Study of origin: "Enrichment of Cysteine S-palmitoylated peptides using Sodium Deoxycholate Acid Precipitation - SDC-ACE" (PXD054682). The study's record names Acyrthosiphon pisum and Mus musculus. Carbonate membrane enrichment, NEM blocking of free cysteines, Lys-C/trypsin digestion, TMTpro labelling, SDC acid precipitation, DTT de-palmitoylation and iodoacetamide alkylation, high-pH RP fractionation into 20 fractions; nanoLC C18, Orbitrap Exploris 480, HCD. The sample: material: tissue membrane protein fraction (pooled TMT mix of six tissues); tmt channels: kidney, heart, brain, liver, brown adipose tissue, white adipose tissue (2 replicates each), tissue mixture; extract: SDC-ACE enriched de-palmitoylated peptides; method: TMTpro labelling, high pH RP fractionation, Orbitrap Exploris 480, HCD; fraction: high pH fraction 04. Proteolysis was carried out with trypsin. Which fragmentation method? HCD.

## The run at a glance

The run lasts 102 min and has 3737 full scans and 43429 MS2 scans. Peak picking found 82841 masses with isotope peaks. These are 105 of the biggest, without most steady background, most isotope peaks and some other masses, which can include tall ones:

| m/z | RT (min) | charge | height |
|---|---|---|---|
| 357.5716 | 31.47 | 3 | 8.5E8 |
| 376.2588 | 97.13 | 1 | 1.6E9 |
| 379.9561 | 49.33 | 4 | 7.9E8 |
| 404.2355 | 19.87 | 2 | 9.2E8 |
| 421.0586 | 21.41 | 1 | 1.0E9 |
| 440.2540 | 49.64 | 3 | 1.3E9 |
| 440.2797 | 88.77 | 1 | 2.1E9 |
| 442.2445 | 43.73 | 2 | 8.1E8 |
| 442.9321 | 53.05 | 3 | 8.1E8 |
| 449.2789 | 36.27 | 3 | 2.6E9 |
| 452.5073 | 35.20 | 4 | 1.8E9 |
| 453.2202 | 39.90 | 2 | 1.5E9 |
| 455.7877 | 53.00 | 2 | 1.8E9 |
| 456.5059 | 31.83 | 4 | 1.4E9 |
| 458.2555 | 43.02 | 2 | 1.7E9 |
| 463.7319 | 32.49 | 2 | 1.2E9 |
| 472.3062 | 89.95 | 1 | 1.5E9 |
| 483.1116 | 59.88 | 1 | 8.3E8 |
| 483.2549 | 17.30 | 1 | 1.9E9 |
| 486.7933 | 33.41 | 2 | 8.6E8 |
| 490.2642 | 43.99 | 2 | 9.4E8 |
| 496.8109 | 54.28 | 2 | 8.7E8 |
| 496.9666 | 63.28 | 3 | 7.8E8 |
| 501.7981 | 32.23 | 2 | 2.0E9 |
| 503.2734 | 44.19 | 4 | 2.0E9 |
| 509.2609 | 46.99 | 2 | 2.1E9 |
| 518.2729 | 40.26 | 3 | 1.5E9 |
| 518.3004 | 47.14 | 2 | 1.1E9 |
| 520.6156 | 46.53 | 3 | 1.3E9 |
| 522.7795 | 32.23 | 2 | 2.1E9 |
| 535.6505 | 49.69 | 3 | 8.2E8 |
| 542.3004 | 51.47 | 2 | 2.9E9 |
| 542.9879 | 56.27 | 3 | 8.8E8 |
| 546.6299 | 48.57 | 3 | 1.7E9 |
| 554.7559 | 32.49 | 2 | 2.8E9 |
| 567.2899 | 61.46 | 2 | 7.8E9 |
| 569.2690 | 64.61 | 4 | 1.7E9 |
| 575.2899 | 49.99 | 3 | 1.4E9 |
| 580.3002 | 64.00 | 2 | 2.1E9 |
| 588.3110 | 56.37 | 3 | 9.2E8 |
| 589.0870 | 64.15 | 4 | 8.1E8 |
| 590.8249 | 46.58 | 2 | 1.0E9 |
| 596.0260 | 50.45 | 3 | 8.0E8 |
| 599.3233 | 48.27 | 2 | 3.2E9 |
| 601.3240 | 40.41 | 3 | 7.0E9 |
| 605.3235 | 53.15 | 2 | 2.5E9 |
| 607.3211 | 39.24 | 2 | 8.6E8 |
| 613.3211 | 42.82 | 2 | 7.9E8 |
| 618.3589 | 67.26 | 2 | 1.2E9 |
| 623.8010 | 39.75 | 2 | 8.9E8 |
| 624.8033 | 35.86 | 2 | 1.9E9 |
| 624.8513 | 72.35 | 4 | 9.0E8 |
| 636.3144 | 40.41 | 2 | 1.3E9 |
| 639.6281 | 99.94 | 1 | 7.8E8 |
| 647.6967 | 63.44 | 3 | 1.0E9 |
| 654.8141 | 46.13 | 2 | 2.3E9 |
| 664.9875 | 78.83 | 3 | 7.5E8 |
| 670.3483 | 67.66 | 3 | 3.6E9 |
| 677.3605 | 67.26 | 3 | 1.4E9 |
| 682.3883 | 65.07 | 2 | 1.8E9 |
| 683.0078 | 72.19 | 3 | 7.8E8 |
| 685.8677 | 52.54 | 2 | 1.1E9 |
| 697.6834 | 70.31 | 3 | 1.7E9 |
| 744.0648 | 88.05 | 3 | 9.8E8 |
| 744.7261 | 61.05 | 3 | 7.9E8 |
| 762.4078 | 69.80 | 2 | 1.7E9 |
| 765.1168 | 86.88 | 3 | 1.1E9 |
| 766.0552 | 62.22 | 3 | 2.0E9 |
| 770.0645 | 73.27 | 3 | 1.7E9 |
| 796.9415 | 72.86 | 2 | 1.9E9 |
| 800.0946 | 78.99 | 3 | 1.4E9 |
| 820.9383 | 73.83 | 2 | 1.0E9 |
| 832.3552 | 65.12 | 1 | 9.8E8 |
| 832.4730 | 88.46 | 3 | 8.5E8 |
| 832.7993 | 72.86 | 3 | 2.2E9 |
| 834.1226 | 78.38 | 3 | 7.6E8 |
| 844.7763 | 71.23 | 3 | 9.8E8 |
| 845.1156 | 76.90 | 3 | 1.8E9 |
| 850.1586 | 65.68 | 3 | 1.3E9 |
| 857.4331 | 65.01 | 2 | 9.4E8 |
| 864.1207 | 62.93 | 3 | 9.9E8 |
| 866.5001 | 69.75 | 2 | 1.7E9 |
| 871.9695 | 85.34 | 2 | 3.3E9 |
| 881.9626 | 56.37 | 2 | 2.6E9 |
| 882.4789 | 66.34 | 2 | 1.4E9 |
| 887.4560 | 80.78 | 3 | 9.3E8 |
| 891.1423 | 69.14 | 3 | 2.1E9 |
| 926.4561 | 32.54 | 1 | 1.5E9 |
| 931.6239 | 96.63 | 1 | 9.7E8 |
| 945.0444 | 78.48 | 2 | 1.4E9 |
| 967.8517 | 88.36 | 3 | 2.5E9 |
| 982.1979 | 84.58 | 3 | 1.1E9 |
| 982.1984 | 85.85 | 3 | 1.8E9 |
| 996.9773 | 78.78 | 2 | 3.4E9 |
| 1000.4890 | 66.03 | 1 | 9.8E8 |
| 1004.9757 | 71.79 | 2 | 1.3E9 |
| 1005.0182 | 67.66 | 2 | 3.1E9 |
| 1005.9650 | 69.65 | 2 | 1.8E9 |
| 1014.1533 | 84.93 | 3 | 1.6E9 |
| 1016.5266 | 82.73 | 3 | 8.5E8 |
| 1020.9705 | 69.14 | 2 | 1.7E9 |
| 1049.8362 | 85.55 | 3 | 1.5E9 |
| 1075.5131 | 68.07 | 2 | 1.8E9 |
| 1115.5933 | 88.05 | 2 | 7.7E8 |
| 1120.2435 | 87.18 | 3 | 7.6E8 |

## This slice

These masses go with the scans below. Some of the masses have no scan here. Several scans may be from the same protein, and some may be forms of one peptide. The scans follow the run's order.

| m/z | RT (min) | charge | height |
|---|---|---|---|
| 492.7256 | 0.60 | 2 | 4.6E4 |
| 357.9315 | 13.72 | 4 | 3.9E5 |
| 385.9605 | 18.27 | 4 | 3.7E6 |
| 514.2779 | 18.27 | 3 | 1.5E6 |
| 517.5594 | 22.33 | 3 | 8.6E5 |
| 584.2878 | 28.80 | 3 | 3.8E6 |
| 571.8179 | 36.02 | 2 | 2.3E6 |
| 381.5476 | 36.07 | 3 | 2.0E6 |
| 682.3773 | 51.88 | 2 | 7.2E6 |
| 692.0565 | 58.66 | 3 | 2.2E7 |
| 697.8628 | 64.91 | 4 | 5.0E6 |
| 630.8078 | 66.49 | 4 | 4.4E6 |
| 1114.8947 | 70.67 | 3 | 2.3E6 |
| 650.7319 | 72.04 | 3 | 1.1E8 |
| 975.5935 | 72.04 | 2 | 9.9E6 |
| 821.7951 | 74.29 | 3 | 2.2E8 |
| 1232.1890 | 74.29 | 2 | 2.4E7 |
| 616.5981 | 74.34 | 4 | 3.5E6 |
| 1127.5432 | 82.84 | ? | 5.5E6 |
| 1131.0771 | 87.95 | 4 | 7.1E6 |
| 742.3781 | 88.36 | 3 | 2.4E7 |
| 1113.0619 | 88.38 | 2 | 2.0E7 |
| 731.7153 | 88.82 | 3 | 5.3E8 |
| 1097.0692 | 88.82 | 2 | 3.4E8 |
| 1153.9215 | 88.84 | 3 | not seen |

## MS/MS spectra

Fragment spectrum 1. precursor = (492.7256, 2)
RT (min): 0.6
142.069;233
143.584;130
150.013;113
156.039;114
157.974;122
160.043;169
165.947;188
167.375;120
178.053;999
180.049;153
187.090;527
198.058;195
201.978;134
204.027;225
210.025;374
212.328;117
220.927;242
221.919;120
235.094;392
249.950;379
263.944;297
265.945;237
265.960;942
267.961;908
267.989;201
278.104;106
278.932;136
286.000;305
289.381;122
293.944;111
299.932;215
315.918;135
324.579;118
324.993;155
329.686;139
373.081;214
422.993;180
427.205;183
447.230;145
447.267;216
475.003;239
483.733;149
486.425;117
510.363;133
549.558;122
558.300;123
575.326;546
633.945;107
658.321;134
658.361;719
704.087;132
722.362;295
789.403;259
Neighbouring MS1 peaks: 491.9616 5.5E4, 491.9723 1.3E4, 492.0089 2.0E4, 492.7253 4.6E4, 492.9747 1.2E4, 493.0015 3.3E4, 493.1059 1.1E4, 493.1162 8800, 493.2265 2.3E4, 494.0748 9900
Proposed sequence: unassigned

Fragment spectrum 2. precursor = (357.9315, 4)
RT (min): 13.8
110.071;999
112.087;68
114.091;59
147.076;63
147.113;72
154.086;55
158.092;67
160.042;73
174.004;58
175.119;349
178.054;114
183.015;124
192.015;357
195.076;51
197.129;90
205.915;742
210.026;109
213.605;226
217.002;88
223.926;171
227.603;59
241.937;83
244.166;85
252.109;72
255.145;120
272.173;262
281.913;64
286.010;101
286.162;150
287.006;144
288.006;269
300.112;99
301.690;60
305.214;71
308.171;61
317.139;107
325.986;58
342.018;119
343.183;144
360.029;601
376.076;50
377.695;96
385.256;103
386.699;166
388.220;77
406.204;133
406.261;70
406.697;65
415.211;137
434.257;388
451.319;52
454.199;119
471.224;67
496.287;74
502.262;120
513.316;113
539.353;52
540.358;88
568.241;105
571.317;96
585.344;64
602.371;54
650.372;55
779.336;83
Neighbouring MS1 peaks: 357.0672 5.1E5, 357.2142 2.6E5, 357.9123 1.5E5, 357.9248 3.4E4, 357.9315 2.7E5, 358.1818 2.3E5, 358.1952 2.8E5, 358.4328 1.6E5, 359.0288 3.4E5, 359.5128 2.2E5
Proposed sequence: C(+57.02)RHNPNHQLPR
Estimated confidence: 0.99
Next best: nothing close
Peak labels: y1 175.119 | y2 272.173 | y3 385.256 | y4 513.316 | y5 650.372 | b2 317.139 | b3 454.199 | b3^2 227.603 | b4 568.241 | b6 779.336 | y1-17 158.092 | y2-17 255.145 | y4-17 496.287 | b2-17 300.112 | imm. H 110.071 | imm. R-17 112.087

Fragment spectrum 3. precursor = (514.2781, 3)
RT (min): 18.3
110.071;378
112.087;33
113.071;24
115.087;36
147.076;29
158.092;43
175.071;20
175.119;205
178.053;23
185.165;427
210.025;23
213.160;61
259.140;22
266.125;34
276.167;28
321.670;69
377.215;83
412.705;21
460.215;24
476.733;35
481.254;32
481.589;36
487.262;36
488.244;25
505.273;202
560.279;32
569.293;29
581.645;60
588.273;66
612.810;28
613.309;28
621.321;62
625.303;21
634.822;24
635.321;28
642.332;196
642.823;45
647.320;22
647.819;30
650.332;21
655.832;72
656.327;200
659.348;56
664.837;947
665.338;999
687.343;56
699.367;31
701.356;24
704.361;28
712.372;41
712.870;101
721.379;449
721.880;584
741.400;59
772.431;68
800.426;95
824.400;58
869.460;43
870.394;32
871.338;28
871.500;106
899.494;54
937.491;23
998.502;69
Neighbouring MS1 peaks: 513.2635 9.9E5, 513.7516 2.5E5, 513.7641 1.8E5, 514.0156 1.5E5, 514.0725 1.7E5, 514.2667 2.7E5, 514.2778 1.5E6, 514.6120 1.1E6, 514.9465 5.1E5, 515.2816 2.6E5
Proposed sequence: VISSREQVHQTTR
Estimated confidence: 0.99
Next best: nothing close
Peak labels: y1 175.119 | y2 276.167 | y3 377.215 | y4 505.273 | y5 642.332 | y5^2 321.670 | y6 741.400 | y7 869.460 | y8 998.502 | y10^2 621.321 | y11^2 664.837 | y12^2 721.379 | y12^3 481.254 | b2 213.160 | b7 800.426 | b8 899.494 | y1-17 158.092 | y2-17 259.140 | y4-18 487.262 | y4-17 488.244 | y5-17 625.303 | y9-17^2 569.293 | y10-17^2 612.810 | y11-18^2 655.832 | y11-17^2 656.327 | y12-18^2 712.372 | y12-17^2 712.870 | a2 185.165 | a7 772.431 | a8 871.500 | internal SS-28 147.076 | internal SS 175.071 | internal HQ 266.125 | internal SSRE 460.215 | imm. H 110.071 | imm. R-17 112.087 | y12^3 isotope 481.589 | y10-17^2 isotope 613.309 | y11^2 isotope 665.338 | y12^2 isotope 721.880

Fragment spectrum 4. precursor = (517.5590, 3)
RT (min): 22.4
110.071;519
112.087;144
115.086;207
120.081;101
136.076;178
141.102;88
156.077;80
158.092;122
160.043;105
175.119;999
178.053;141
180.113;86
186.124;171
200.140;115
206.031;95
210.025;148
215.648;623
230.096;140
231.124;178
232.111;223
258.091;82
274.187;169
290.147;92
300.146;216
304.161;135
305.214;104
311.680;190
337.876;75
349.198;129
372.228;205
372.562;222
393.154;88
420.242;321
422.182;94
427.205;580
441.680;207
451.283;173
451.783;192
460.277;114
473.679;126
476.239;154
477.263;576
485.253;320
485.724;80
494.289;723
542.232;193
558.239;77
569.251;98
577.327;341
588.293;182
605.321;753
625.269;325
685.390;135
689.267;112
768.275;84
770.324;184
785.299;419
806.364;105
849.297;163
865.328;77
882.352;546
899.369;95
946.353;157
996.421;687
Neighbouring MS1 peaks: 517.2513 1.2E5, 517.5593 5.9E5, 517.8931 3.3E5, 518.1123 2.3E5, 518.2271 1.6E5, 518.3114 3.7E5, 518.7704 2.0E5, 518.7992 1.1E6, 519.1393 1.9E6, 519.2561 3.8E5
Proposed sequence: (+304.21)-DGQPC(+57.02)M(+15.99)DHDR
Estimated confidence: 0.99
Next best: nothing close
Peak labels: y1 175.119 | y2 290.147 | y3 427.205 | y4 542.232 | y5 689.267 | y6 849.297 | y7 946.353 | y7^2 473.679 | b1 420.242 | b2 477.263 | b3 605.321 | y1-17 158.092 | y5-64 625.269 | y6-64 785.299 | y7-64 882.352 | y7-64^2 441.680 | b3-17 588.293 | a3 577.327 | imm. H 110.071 | imm. R-17 112.087 | whole tag 305.214

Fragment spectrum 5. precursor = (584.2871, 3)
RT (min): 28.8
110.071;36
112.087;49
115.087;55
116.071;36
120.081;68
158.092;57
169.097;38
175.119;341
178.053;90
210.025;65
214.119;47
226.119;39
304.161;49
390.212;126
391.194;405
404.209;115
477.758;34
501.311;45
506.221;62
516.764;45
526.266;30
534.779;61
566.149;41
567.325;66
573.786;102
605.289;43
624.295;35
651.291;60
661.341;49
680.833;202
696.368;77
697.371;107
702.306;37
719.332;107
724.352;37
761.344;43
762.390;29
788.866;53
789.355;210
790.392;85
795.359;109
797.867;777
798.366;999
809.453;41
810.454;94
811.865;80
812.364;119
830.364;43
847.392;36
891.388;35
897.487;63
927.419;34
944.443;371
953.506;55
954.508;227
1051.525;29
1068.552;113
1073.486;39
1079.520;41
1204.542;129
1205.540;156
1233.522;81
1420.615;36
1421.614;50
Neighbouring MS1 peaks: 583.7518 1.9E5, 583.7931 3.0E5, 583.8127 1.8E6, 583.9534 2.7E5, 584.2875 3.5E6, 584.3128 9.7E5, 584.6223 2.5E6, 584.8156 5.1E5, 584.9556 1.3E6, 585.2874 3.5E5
Proposed sequence: (+304.21)-GRC(+57.02)EPQNVDSER
Estimated confidence: 0.99
Next best: nothing close
Peak labels: y1 175.119 | y2 304.161 | y3 391.194 | y4 506.221 | y5 605.289 | y6 719.332 | y7 847.392 | y8 944.443 | y9 1073.486 | y10 1233.522 | b4^2 404.209 | b6^2 516.764 | b7^2 573.786 | b9^2 680.833 | b10^2 724.352 | b11^2 788.866 | y1-17 158.092 | y6-17 702.306 | y7-17 830.364 | y8-17 927.419 | b2-17 501.311 | b3-17 661.341 | imm. R-17 112.087

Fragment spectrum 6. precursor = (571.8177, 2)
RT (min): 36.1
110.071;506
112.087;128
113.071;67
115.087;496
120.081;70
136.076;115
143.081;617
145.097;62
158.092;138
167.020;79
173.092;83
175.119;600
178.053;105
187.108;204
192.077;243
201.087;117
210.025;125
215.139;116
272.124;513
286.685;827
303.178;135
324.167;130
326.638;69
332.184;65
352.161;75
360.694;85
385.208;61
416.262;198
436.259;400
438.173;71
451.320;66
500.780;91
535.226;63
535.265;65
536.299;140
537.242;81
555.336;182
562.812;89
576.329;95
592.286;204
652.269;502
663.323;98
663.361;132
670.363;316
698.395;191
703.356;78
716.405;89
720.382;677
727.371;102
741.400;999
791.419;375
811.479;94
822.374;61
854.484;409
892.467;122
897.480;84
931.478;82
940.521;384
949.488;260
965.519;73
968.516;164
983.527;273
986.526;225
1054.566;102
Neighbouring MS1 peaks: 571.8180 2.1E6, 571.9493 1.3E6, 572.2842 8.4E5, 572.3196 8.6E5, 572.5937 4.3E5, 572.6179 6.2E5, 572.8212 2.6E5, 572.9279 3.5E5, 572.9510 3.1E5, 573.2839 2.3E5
Proposed sequence: AAEIADRIGAR
Estimated confidence: 0.99
Next best: nothing close
Peak labels: y1 175.119 | y3 303.178 | y4 416.262 | y5^2 286.685 | y8^2 436.259 | y9^2 500.780 | y10^2 536.299 | b2 143.081 | b3 272.124 | b4 385.208 | b7 727.371 | b9 897.480 | b10 968.516 | y1-17 158.092 | y5-17 555.336 | y6-17 670.363 | y7-17 741.400 | y8-17 854.484 | y9-17 983.527 | y10-17 1054.566 | a2 115.087 | a10 940.521 | precursor-18^2 562.812 | internal AE-28 173.092 | internal AE 201.087 | imm. R-17 112.087

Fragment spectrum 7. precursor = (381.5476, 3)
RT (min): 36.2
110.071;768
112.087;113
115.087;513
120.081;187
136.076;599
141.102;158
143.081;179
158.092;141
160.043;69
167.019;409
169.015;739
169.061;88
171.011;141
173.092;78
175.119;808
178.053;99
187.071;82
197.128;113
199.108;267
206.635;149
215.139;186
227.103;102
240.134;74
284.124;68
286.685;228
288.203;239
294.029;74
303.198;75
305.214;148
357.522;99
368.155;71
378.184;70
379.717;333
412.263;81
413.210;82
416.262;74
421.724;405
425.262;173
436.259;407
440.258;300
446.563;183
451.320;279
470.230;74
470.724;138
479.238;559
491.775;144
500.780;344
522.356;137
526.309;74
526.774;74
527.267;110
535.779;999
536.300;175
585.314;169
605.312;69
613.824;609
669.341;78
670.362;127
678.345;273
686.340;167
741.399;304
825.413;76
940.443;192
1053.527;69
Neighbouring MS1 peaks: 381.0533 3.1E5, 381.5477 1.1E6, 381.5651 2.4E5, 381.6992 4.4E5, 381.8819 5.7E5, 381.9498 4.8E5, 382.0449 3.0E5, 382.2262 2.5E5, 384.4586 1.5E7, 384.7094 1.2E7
The same neutral mass as scan 6, at another charge and at about the same time. The peaks in common include that scan's b2, y1, y4, y5^2, y8^2, y9^2 and y10^2.
Proposed sequence: AAEIADRIGAR
Estimated confidence: 0.99
Next best: nothing close
Peak labels: y1 175.119 | y4 416.262 | y5^2 286.685 | y7^2 379.717 | y8^2 436.259 | y9^2 500.780 | y10^2 536.300 | b2 143.081 | y1-17 158.092 | y6-17 670.362 | y7-17 741.399 | y9-18^2 491.775 | a2 115.087 | imm. R-17 112.087

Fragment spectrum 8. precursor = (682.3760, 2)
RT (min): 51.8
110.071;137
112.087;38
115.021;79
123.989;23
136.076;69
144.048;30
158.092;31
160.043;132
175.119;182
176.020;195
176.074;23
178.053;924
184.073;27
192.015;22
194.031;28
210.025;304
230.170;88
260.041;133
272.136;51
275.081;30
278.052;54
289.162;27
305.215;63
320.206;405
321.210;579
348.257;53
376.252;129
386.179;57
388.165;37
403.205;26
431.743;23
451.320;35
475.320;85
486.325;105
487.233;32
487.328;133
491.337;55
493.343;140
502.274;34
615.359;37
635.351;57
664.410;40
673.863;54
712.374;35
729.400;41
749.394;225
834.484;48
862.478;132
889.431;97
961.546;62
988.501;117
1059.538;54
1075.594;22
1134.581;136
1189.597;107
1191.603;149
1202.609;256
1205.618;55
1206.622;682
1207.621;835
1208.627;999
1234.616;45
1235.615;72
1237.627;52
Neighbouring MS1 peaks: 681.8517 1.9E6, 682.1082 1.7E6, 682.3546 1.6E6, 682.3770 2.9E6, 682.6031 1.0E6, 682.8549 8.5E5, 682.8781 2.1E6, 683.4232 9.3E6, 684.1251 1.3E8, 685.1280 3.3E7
Proposed sequence: (+304.21)-AVC(+57.02)NIVNNR
Estimated confidence: 0.99
Next best: nothing close
Peak labels: y1 175.119 | y2 289.162 | y3 403.205 | y4 502.274 | y5 615.359 | y6 729.400 | y7 889.431 | y8 988.501 | b1 376.252 | b2 475.320 | b3 635.351 | b4 749.394 | b5 862.478 | b6 961.546 | b7 1075.594 | y1-17 158.092 | y2-17 272.136 | y3-17 386.179 | y6-17 712.374 | a1 348.257 | a5 834.484 | precursor-17^2 673.863 | imm. R-17 112.087 | whole tag 305.215

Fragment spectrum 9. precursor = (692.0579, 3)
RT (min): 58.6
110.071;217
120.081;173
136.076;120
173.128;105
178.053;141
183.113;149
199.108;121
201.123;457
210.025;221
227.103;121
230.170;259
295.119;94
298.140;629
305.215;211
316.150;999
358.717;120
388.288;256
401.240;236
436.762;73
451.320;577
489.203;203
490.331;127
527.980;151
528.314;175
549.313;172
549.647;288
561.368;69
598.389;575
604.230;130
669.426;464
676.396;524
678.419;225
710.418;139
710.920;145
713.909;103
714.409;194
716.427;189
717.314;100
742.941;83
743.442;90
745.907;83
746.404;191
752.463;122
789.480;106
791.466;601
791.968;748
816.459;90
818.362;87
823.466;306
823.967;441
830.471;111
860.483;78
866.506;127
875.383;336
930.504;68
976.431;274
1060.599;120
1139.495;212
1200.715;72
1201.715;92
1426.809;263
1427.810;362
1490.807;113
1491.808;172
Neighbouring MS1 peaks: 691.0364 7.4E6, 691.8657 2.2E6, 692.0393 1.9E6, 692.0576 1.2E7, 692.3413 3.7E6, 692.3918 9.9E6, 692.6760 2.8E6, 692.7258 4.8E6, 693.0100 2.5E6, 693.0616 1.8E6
Proposed sequence: LSDIPEGK(+304.21)NM(+15.99)AFK(+304.21)
Estimated confidence: 0.99
Next best: nothing close
Peak labels: y1 451.320 | y2 598.389 | y3 669.426 | y4 816.459 | y5 930.504 | y7^2 710.418 | y9^2 823.466 | b2 201.123 | b3 316.150 | y4-64 752.463 | y5-64 866.506 | y7-64^2 678.419 | y9-64^2 791.466 | b2-18 183.113 | b3-18 298.140 | a2 173.128 | internal PEGK(+304.21) 716.427 | internal PEGK(+304.21)N 830.471 | imm. F 120.081 | whole tag 305.215 | y7^2 isotope 710.920 | y9-64^2 isotope 791.968 | y9^2 isotope 823.967

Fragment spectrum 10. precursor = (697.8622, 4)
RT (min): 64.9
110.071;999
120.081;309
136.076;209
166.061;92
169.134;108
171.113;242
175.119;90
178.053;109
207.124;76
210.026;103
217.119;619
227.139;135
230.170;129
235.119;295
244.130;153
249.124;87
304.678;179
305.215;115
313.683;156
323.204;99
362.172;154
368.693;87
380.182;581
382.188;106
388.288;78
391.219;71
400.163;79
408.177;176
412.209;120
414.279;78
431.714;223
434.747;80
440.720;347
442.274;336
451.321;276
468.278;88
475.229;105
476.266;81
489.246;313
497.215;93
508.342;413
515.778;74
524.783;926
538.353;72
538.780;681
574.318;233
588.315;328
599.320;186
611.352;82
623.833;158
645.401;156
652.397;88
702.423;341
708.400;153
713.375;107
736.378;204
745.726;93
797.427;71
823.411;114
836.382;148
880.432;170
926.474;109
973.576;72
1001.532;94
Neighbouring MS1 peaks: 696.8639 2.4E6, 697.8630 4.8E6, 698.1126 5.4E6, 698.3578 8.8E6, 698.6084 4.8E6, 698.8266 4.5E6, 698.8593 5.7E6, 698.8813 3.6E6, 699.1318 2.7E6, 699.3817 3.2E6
Proposed sequence: (+304.21)-HPSIETLDSPTGSHVEWC(+57.02)K(+304.21)
Estimated confidence: 0.90
Next best: nothing close
Peak labels: y1 451.321 | y2 611.352 | y3 797.427 | y4 926.474 | b1 442.274 | b3^2 313.683 | b5^2 434.747 | b8^2 599.320 | b3-18^2 304.678 | b6-18^2 476.266 | a1 414.279 | imm. H 110.071 | whole tag 305.215

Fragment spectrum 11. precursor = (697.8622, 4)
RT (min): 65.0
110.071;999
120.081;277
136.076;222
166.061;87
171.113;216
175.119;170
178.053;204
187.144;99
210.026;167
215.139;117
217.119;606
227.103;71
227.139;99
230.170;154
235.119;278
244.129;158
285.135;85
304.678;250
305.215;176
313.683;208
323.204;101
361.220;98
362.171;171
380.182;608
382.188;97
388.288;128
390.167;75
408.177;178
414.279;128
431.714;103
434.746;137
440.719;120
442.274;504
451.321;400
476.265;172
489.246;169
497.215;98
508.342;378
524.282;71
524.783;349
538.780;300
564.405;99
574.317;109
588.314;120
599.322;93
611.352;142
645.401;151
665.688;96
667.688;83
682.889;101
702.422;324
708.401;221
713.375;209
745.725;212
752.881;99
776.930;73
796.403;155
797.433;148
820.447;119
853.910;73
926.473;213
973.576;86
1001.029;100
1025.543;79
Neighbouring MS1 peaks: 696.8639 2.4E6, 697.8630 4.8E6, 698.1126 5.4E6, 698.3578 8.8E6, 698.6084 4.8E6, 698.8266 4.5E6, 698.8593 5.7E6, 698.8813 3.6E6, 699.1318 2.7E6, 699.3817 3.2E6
The same precursor as scan 10 and at about the same time. The peaks in common include that scan's b1, b3^2, b5^2, b8^2, y1, y2, y3 and y4.
Proposed sequence: (+304.21)-HPSIETLDSPTGSHVEWC(+57.02)K(+304.21)
Estimated confidence: 0.99
Next best: nothing close
Peak labels: y1 451.321 | y2 611.352 | y3 797.433 | y4 926.473 | y5 1025.543 | y10^2 752.881 | y11^2 796.403 | y12^2 853.910 | b1 442.274 | b3^2 313.683 | b5^2 434.746 | b8^2 599.322 | b3-18^2 304.678 | b4-18^2 361.220 | b6-18^2 476.265 | a1 414.279 | imm. H 110.071 | whole tag 305.215

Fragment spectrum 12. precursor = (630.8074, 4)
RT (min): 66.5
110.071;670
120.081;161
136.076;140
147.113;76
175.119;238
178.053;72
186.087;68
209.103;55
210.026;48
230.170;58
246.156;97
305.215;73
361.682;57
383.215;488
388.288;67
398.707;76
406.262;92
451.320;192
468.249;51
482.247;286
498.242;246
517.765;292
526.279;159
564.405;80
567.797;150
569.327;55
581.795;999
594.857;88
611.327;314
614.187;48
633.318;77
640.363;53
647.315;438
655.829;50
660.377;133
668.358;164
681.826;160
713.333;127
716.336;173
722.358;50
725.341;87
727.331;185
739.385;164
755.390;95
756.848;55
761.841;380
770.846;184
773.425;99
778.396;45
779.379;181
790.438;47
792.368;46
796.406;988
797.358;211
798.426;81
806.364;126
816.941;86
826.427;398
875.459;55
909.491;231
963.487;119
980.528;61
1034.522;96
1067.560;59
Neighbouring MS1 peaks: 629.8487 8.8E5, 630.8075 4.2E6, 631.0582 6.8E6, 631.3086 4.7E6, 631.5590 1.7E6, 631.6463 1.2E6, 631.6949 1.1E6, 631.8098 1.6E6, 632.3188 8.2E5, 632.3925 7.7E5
Proposed sequence: (+304.21)-TFDSAHAQMC(+57.02)SAIGQLDHAR
Estimated confidence: 0.99
Next best: nothing close
Peak labels: y1 175.119 | y2 246.156 | y3 383.215 | y4 498.242 | y5 611.327 | y6 739.385 | y7 796.406 | y7^2 398.707 | y8 909.491 | y9 980.528 | y10 1067.560 | b1 406.262 | b3 668.358 | b4 755.390 | b5 826.427 | b6 963.487 | b6^2 482.247 | b7 1034.522 | b7^2 517.765 | b8^2 581.795 | b9^2 647.315 | b10^2 727.331 | b11^2 770.846 | b12^2 806.364 | y6-17 722.358 | y6-17^2 361.682 | y7-18 778.396 | b11-18^2 761.841 | b12-18^2 797.358 | a3 640.363 | internal GQ 186.087 | internal AH 209.103 | imm. H 110.071 | imm. F 120.081 | whole tag 305.215

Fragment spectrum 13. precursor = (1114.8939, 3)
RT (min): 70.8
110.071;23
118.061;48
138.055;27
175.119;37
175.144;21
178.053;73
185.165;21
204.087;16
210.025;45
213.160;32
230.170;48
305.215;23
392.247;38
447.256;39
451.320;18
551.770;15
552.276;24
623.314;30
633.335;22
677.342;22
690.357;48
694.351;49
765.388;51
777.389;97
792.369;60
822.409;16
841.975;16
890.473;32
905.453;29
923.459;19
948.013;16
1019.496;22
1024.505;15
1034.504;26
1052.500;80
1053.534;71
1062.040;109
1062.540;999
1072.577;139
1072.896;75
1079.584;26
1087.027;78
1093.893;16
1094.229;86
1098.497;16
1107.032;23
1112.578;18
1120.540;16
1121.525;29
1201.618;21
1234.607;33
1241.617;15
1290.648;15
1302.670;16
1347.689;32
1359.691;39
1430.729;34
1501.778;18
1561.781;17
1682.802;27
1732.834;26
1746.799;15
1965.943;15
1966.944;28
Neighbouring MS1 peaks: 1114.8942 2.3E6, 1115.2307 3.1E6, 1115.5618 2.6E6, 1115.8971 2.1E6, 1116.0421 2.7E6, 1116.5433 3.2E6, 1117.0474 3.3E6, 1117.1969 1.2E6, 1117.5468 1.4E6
Proposed sequence: (+304.21)-GAEDDLNTVAAGTM(+15.99)TGM(+15.99)LYK(+304.21)C(+57.02)TGGLR
Estimated confidence: 0.90
Next best: nothing close
Peak labels: y1 175.119 | y17^2 1062.540 | b4 677.342 | b5 792.369 | b6 905.453 | b7 1019.496 | b8 1120.540 | b10 1290.648 | y10-17 1501.778 | y17-18^2 1053.534 | whole tag 305.215

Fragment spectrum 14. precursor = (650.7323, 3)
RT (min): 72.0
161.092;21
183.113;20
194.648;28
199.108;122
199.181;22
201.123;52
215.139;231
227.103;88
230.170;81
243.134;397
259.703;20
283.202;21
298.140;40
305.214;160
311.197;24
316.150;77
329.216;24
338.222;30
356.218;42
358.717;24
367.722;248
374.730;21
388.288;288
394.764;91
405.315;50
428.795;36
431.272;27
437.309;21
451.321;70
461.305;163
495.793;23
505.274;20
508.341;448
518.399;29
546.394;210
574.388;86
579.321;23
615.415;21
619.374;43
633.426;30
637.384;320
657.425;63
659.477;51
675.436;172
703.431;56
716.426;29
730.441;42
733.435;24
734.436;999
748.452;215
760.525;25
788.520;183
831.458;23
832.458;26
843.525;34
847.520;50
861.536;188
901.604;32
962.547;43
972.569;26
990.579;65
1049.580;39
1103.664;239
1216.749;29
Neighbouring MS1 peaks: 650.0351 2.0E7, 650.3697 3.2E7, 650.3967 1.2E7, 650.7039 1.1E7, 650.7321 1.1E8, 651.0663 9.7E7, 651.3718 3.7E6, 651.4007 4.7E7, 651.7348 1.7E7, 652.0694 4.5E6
Proposed sequence: IEIK(+304.21)LSDIPEGK(+304.21)
Estimated confidence: 0.99
Next best: nothing close
Peak labels: y1 451.321 | y2 508.341 | y3 637.384 | y4 734.436 | y4^2 367.722 | y5 847.520 | y6 962.547 | y7 1049.580 | b2 243.134 | b3 356.218 | b4 788.520 | b4^2 394.764 | b5 901.604 | b7 1103.664 | b8 1216.749 | y3-18 619.374 | y4-18 716.426 | y4-18^2 358.717 | a2 215.139 | a4 760.525 | internal LS-18 183.113 | internal PE-28 199.108 | internal LS 201.123 | internal PE 227.103 | internal LSD-18 298.140 | internal LSD 316.150 | internal IK(+304.21)-28 518.399 | internal IK(+304.21) 546.394 | internal K(+304.21)LS-18 615.415 | internal K(+304.21)LS 633.426 | internal EIK(+304.21)-18 657.425 | internal IK(+304.21)L 659.477 | internal EIK(+304.21) 675.436 | internal K(+304.21)LSD 748.452 | whole tag 305.214

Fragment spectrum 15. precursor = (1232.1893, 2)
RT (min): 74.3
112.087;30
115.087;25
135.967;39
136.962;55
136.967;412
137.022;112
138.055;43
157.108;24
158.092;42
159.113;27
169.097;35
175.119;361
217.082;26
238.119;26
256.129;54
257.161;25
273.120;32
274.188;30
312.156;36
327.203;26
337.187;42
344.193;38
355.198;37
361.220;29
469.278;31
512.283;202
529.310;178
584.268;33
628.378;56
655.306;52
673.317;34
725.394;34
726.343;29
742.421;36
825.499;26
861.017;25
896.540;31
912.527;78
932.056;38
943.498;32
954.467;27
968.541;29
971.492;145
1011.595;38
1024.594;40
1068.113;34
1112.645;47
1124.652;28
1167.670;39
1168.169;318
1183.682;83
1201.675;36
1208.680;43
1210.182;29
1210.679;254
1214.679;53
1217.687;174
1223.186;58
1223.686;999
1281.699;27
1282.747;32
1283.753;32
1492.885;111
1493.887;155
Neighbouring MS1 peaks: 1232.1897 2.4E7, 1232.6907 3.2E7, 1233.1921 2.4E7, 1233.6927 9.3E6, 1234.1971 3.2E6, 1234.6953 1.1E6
Proposed sequence: ESLSGQAAARPLVATVGLNVPASVR
Estimated confidence: 0.99
Next best: nothing close
Peak labels: y1 175.119 | y2 274.188 | y3 361.220 | y5 529.310 | y6 628.378 | y7 742.421 | y9 912.527 | y10 1011.595 | y11 1112.645 | y12 1183.682 | y13 1282.747 | y15 1492.885 | y24^2 1167.670 | b2 217.082 | b7 673.317 | b10 971.492 | y1-18 157.108 | y1-17 158.092 | y2-17 257.161 | y3-17 344.193 | y5-17 512.283 | y7-17 725.394 | b3-18 312.156 | b6-18 584.268 | b7-18 655.306 | b8-18 726.343 | b10-17 954.467 | a10 943.498 | precursor-18^2 1223.186 | precursor-17^2 1223.686 | internal PA 169.097 | internal PAS-18 238.119 | internal PAS 256.129 | internal SGQ 273.120 | internal LNV 327.203 | internal VPAS 355.198 | imm. R-17 112.087 | y13 isotope 1283.753 | y15 isotope 1493.887

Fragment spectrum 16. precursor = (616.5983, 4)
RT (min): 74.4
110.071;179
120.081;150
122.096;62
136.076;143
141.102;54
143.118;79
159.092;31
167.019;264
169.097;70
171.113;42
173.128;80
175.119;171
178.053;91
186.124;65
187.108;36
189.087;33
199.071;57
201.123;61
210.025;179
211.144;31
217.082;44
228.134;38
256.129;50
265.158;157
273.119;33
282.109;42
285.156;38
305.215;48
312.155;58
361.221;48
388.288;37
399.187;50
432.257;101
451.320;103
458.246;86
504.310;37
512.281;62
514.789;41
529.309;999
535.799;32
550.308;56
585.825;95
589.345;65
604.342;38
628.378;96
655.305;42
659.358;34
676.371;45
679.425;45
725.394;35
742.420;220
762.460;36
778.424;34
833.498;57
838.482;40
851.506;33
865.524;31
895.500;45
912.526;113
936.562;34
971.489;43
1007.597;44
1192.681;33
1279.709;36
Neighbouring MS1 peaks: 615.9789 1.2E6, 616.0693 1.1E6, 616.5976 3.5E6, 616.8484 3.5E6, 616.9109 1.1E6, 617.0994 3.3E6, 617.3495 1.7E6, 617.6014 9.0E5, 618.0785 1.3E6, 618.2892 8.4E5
Same neutral mass as scan 15, at another charge and at about the same time. Recurring here: that scan's b2, b10, y1, y3, y5, y6, y7 and y9.
Proposed sequence: ESLSGQAAARPLVATVGLNVPASVR
Estimated confidence: 0.90
Next best: nothing close
Peak labels: y1 175.119 | y3 361.221 | y4 432.257 | y5 529.309 | y5^2 265.158 | y6 628.378 | y7 742.420 | y9 912.526 | b2 217.082 | b10 971.489 | b14^2 676.371 | y5-17 512.281 | y7-17 725.394 | y8-17 838.482 | y9-17 895.500 | y17-18^2 851.506 | b2-18 199.071 | b3-18 312.155 | b4-18 399.187 | b7-18 655.305 | a2 189.087 | internal PA-28 141.102 | internal VA-28 143.118 | internal PA 169.097 | internal VA 171.113 | internal SL-28 173.128 | internal SV 187.108 | internal SL 201.123 | internal PL 211.144 | internal LN 228.134 | internal PAS 256.129 | internal SGQ 273.119 | internal GLN 285.156

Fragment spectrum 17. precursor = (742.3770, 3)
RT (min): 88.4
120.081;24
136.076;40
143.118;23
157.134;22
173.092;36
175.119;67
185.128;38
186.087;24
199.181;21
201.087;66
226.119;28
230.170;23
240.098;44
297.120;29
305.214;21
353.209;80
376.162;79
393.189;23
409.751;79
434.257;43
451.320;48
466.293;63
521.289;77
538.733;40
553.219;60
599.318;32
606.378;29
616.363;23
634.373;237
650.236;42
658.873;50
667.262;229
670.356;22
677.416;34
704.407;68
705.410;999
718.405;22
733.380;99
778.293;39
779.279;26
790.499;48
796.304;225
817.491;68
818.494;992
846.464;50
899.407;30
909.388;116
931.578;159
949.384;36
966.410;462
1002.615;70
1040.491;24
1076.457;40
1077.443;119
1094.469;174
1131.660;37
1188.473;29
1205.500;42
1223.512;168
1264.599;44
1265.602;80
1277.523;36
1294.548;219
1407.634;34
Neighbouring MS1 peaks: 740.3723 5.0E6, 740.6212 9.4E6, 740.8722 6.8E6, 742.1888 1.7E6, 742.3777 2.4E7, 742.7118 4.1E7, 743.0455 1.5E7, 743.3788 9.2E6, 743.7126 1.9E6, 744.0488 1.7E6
Proposed sequence: (+304.21)-ESLALIAEQGLENC(+57.02)W(+31.99)R
Estimated confidence: 0.90
Next best: nothing close
Peak labels: y1 175.119 | y2 393.189 | y3 553.219 | y4 667.262 | y5 796.304 | y6 909.388 | y7 966.410 | y8 1094.469 | y9 1223.512 | y10 1294.548 | y11 1407.634 | b1 434.257 | b2 521.289 | b3 634.373 | b4 705.410 | b5 818.494 | b6 931.578 | b7 1002.615 | b8 1131.660 | y2-17 376.162 | y4-17 650.236 | y5-18 778.293 | y5-17 779.279 | y7-17 949.384 | y8-18 1076.457 | y8-17 1077.443 | y8-18^2 538.733 | y9-18 1205.500 | y10-17 1277.523 | b3-18 616.363 | a3 606.378 | a4 677.416 | a5 790.499 | internal LA-28 157.134 | internal AE-28 173.092 | internal LA 185.128 | internal QG 186.087 | internal AE 201.087 | whole tag 305.214

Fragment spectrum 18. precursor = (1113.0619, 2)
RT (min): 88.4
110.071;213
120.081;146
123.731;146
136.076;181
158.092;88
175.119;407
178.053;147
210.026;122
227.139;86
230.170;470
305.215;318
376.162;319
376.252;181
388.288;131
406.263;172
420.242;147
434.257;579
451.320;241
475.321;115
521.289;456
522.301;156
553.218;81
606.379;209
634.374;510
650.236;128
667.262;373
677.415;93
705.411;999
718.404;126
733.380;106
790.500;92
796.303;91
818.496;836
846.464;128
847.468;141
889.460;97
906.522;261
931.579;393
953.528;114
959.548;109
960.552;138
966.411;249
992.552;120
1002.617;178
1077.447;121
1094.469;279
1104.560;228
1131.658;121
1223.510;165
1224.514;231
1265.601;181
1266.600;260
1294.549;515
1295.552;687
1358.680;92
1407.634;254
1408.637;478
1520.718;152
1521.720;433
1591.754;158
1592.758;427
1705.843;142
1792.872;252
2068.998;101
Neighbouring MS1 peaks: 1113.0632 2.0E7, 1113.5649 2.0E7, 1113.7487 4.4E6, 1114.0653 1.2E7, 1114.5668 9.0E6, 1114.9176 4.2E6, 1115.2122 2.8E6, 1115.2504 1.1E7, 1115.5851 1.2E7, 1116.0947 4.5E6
Same neutral mass as scan 17, in a different charge state and at about the same time. Shared peaks include that scan's y3, y4, y5, y7, y8, y9, y10 and y11.
Proposed sequence: (+304.21)-ESLALIAEQGLENC(+57.02)W(+31.99)R
Estimated confidence: 0.90
Next best: nothing close
Peak labels: y1 175.119 | y3 553.218 | y4 667.262 | y5 796.303 | y7 966.411 | y8 1094.469 | y9 1223.510 | y10 1294.549 | y11 1407.634 | y12 1520.718 | y13 1591.754 | b1 434.257 | b2 521.289 | b3 634.374 | b4 705.411 | b5 818.496 | b6 931.579 | b7 1002.617 | b8 1131.658 | y1-17 158.092 | y2-17 376.162 | y4-17 650.236 | y8-17 1077.447 | a1 406.263 | a3 606.379 | a4 677.415 | a5 790.500 | precursor-17^2 1104.560 | whole tag 305.215 | y9 isotope 1224.514 | y10 isotope 1295.552

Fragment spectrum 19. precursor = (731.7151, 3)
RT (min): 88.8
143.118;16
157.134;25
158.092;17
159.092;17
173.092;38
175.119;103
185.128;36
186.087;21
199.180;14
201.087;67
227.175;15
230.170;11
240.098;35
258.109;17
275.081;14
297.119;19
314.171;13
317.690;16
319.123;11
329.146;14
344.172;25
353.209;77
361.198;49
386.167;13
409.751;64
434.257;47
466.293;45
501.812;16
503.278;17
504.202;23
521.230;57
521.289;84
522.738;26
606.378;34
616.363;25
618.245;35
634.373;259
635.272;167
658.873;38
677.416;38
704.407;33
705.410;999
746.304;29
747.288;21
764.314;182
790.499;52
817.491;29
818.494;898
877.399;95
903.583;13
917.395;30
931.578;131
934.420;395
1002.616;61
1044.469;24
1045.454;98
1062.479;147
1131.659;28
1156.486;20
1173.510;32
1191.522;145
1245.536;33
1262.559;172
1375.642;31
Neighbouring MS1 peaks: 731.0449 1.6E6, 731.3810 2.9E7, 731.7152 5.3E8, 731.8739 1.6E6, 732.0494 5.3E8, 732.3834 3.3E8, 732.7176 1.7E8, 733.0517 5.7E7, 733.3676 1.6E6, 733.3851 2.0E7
Compared with scan 17, this peptide measures about 31.99 Da lighter. Recurring here: that scan's b2, b3, b4, b5, b6, b7, b8 and y1. Moved by the same mass: scan 17's y2 to 361.198, y3 to 521.230, y4 to 635.272, y5 to 764.314, y6 to 877.399.
Proposed sequence: (+304.21)-ESLALIAEQGLENC(+57.02)WR
Estimated confidence: 0.99
Next best: nothing close
Peak labels: y1 175.119 | y2 361.198 | y3 521.230 | y4 635.272 | y5 764.314 | y6 877.399 | y7 934.420 | y8 1062.479 | y9 1191.522 | y10 1262.559 | y11 1375.642 | b1 434.257 | b2 521.289 | b3 634.373 | b4 705.410 | b5 818.494 | b6 931.578 | b7 1002.616 | b8 1131.659 | y1-17 158.092 | y2-17 344.172 | y3-17 504.202 | y4-17 618.245 | y5-18 746.304 | y5-17 747.288 | y7-17 917.395 | y8-18 1044.469 | y8-17 1045.454 | y8-18^2 522.738 | y9-18 1173.510 | y10-17 1245.536 | b2-18 503.278 | b3-18 616.363 | a3 606.378 | a4 677.416 | a5 790.499 | a6 903.583 | internal LA-28 157.134 | internal AE-28 173.092 | internal LA 185.128 | internal QG 186.087 | internal LI-28 199.180 | internal AE 201.087 | internal LI 227.175 | internal EQ-18 240.098 | internal EQ 258.109 | internal NC(+57.02) 275.081 | internal IAE 314.171 | internal AEQ 329.146 | internal AEQG 386.167 | imm. W 159.092

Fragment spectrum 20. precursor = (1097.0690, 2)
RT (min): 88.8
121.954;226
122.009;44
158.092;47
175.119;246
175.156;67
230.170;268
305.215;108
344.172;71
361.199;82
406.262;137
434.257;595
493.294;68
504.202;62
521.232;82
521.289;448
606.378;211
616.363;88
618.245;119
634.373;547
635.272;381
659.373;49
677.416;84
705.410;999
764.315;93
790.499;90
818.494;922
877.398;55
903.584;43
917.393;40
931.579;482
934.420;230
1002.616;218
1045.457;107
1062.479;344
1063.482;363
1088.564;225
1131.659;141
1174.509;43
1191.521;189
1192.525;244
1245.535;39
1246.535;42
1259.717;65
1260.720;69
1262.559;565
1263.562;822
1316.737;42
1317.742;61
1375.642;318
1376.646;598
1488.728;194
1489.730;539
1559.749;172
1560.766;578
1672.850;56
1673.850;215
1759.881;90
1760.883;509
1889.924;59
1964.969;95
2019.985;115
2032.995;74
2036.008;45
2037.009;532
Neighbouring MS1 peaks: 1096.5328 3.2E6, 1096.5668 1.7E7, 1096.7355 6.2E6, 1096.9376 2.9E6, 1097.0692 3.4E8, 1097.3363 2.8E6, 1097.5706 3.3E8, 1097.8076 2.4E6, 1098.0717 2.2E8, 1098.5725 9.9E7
Same neutral mass as scan 19, in a different charge state and at about the same time. The peaks in common include scan 19's y4, y5, y6, y7, y8, y9, y10 and y11.
Proposed sequence: (+304.21)-ESLALIAEQGLENC(+57.02)WR
Estimated confidence: 0.99
Next best: nothing close
Peak labels: y1 175.119 | y2 361.199 | y3 521.232 | y4 635.272 | y5 764.315 | y6 877.398 | y7 934.420 | y8 1062.479 | y9 1191.521 | y10 1262.559 | y11 1375.642 | y12 1488.728 | y14 1672.850 | y15 1759.881 | b1 434.257 | b2 521.289 | b3 634.373 | b4 705.410 | b5 818.494 | b6 931.579 | b7 1002.616 | b8 1131.659 | b9 1259.717 | b10 1316.737 | y1-17 158.092 | y2-17 344.172 | y3-17 504.202 | y4-17 618.245 | y7-17 917.393 | y8-17 1045.457 | y10-17 1245.535 | b3-18 616.363 | a1 406.262 | a2 493.294 | a3 606.378 | a4 677.416 | a5 790.499 | a6 903.584 | precursor-17^2 1088.564 | whole tag 305.215 | y8 isotope 1063.482 | y9 isotope 1192.525 | y10-17 isotope 1246.535 | b9 isotope 1260.720 | y10 isotope 1263.562 | b10 isotope 1317.742

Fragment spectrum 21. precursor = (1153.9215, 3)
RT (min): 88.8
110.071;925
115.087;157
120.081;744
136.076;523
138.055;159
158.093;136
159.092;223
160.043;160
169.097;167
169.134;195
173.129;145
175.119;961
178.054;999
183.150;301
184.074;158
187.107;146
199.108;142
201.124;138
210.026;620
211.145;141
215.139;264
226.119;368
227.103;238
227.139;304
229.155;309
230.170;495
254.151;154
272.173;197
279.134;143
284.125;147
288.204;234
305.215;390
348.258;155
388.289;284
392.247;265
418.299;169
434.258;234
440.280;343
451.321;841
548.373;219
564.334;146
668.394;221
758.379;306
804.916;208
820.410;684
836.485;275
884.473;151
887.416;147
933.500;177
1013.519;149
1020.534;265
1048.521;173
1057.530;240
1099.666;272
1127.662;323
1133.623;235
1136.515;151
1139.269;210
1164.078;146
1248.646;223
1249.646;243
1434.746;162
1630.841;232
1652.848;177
Proposed sequence: (+304.21)-IRPEMPVPGELDEEESVDLSIPGAC(+57.02)FLR
Estimated confidence: 0.90
Next best: nothing close
Peak labels: y1 175.119 | y2 288.204 | y7 820.410 | y8 933.500 | y9 1020.534 | y10 1133.623 | y11 1248.646 | y13 1434.746 | b1 418.299 | b7 1127.662 | b7^2 564.334 | b13^2 884.473 | b15^2 1013.519 | b18^2 1164.078 | y1-17 158.093 | b16-17^2 1048.521 | a7 1099.666 | internal PGA 226.119 | internal VPG 254.151 | internal PGE 284.125 | imm. F 120.081 | whole tag 305.215 | y11 isotope 1249.646

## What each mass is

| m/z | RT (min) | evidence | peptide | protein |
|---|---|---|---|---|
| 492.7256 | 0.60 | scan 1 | unlabelled | - |
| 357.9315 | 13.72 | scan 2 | C(+57.02)RHNPNHQLPR | Brinp1 |
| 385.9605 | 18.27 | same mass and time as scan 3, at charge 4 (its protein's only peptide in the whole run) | VISSREQVHQTTR | Krt17 (or a close relative), a contaminant (rests on one peptide) |
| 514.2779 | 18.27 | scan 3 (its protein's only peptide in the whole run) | VISSREQVHQTTR | Krt17 (or a close relative), a contaminant (rests on one peptide) |
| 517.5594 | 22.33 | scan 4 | (+304.21)-DGQPC(+57.02)M(+15.99)DHDR | Lars1 |
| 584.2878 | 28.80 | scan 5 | (+304.21)-GRC(+57.02)EPQNVDSER | Brinp1 |
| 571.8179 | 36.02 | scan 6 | AAEIADRIGAR | Agxt |
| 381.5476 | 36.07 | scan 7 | AAEIADRIGAR | Agxt |
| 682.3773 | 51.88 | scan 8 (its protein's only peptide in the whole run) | (+304.21)-AVC(+57.02)NIVNNR | Hus1 (rests on one peptide) |
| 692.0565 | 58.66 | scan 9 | LSDIPEGK(+304.21)NM(+15.99)AFK(+304.21) | Uqcrfs1 |
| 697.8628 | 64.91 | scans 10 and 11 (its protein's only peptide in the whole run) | (+304.21)-HPSIETLDSPTGSHVEWC(+57.02)K(+304.21) | Mtmr1 (rests on one peptide) |
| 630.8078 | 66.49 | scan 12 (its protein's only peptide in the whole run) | (+304.21)-TFDSAHAQMC(+57.02)SAIGQLDHAR | Pml (rests on one peptide) |
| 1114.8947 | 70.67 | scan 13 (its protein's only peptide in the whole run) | (+304.21)-GAEDDLNTVAAGTM(+15.99)TGM(+15.99)LYK(+304.21)C(+57.02)TGGLR | Timm23 (rests on one peptide) |
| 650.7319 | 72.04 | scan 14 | IEIK(+304.21)LSDIPEGK(+304.21) | Uqcrfs1 |
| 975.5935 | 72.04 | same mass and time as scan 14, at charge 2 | IEIK(+304.21)LSDIPEGK(+304.21) | Uqcrfs1 |
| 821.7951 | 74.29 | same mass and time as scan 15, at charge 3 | ESLSGQAAARPLVATVGLNVPASVR | Uqcrfs1 |
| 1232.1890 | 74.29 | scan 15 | ESLSGQAAARPLVATVGLNVPASVR | Uqcrfs1 |
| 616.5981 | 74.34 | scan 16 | ESLSGQAAARPLVATVGLNVPASVR | Uqcrfs1 |
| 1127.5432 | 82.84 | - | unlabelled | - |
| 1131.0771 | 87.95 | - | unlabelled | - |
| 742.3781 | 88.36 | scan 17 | (+304.21)-ESLALIAEQGLENC(+57.02)W(+31.99)R | Agxt |
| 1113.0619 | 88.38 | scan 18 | (+304.21)-ESLALIAEQGLENC(+57.02)W(+31.99)R | Agxt |
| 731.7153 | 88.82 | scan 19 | (+304.21)-ESLALIAEQGLENC(+57.02)WR | Agxt |
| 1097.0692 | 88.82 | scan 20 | (+304.21)-ESLALIAEQGLENC(+57.02)WR | Agxt |
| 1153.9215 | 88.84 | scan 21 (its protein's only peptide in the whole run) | (+304.21)-IRPEMPVPGELDEEESVDLSIPGAC(+57.02)FLR | Focad (rests on one peptide) |

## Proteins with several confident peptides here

- Scans 2 and 5: 2 peptides of BMP/retinoic acid-inducible neural-specific protein 1 (Brinp1, Q920P3). These scans cover residues 370-380 and 459-470 of its 760 residues.
- Scans 6, 7, 17, 18, 19 and 20: 2 peptides of Alanine--glyoxylate aminotransferase (Agxt, O35423). These scans cover residues 134-144 and 296-311 of its 414 residues.
- Scans 9, 14, 15 and 16: 3 peptides of Cytochrome b-c1 complex subunit Rieske, mitochondrial (Uqcrfs1, Q9CR68). These scans cover residues 53-77 and 152-168 of its 274 residues.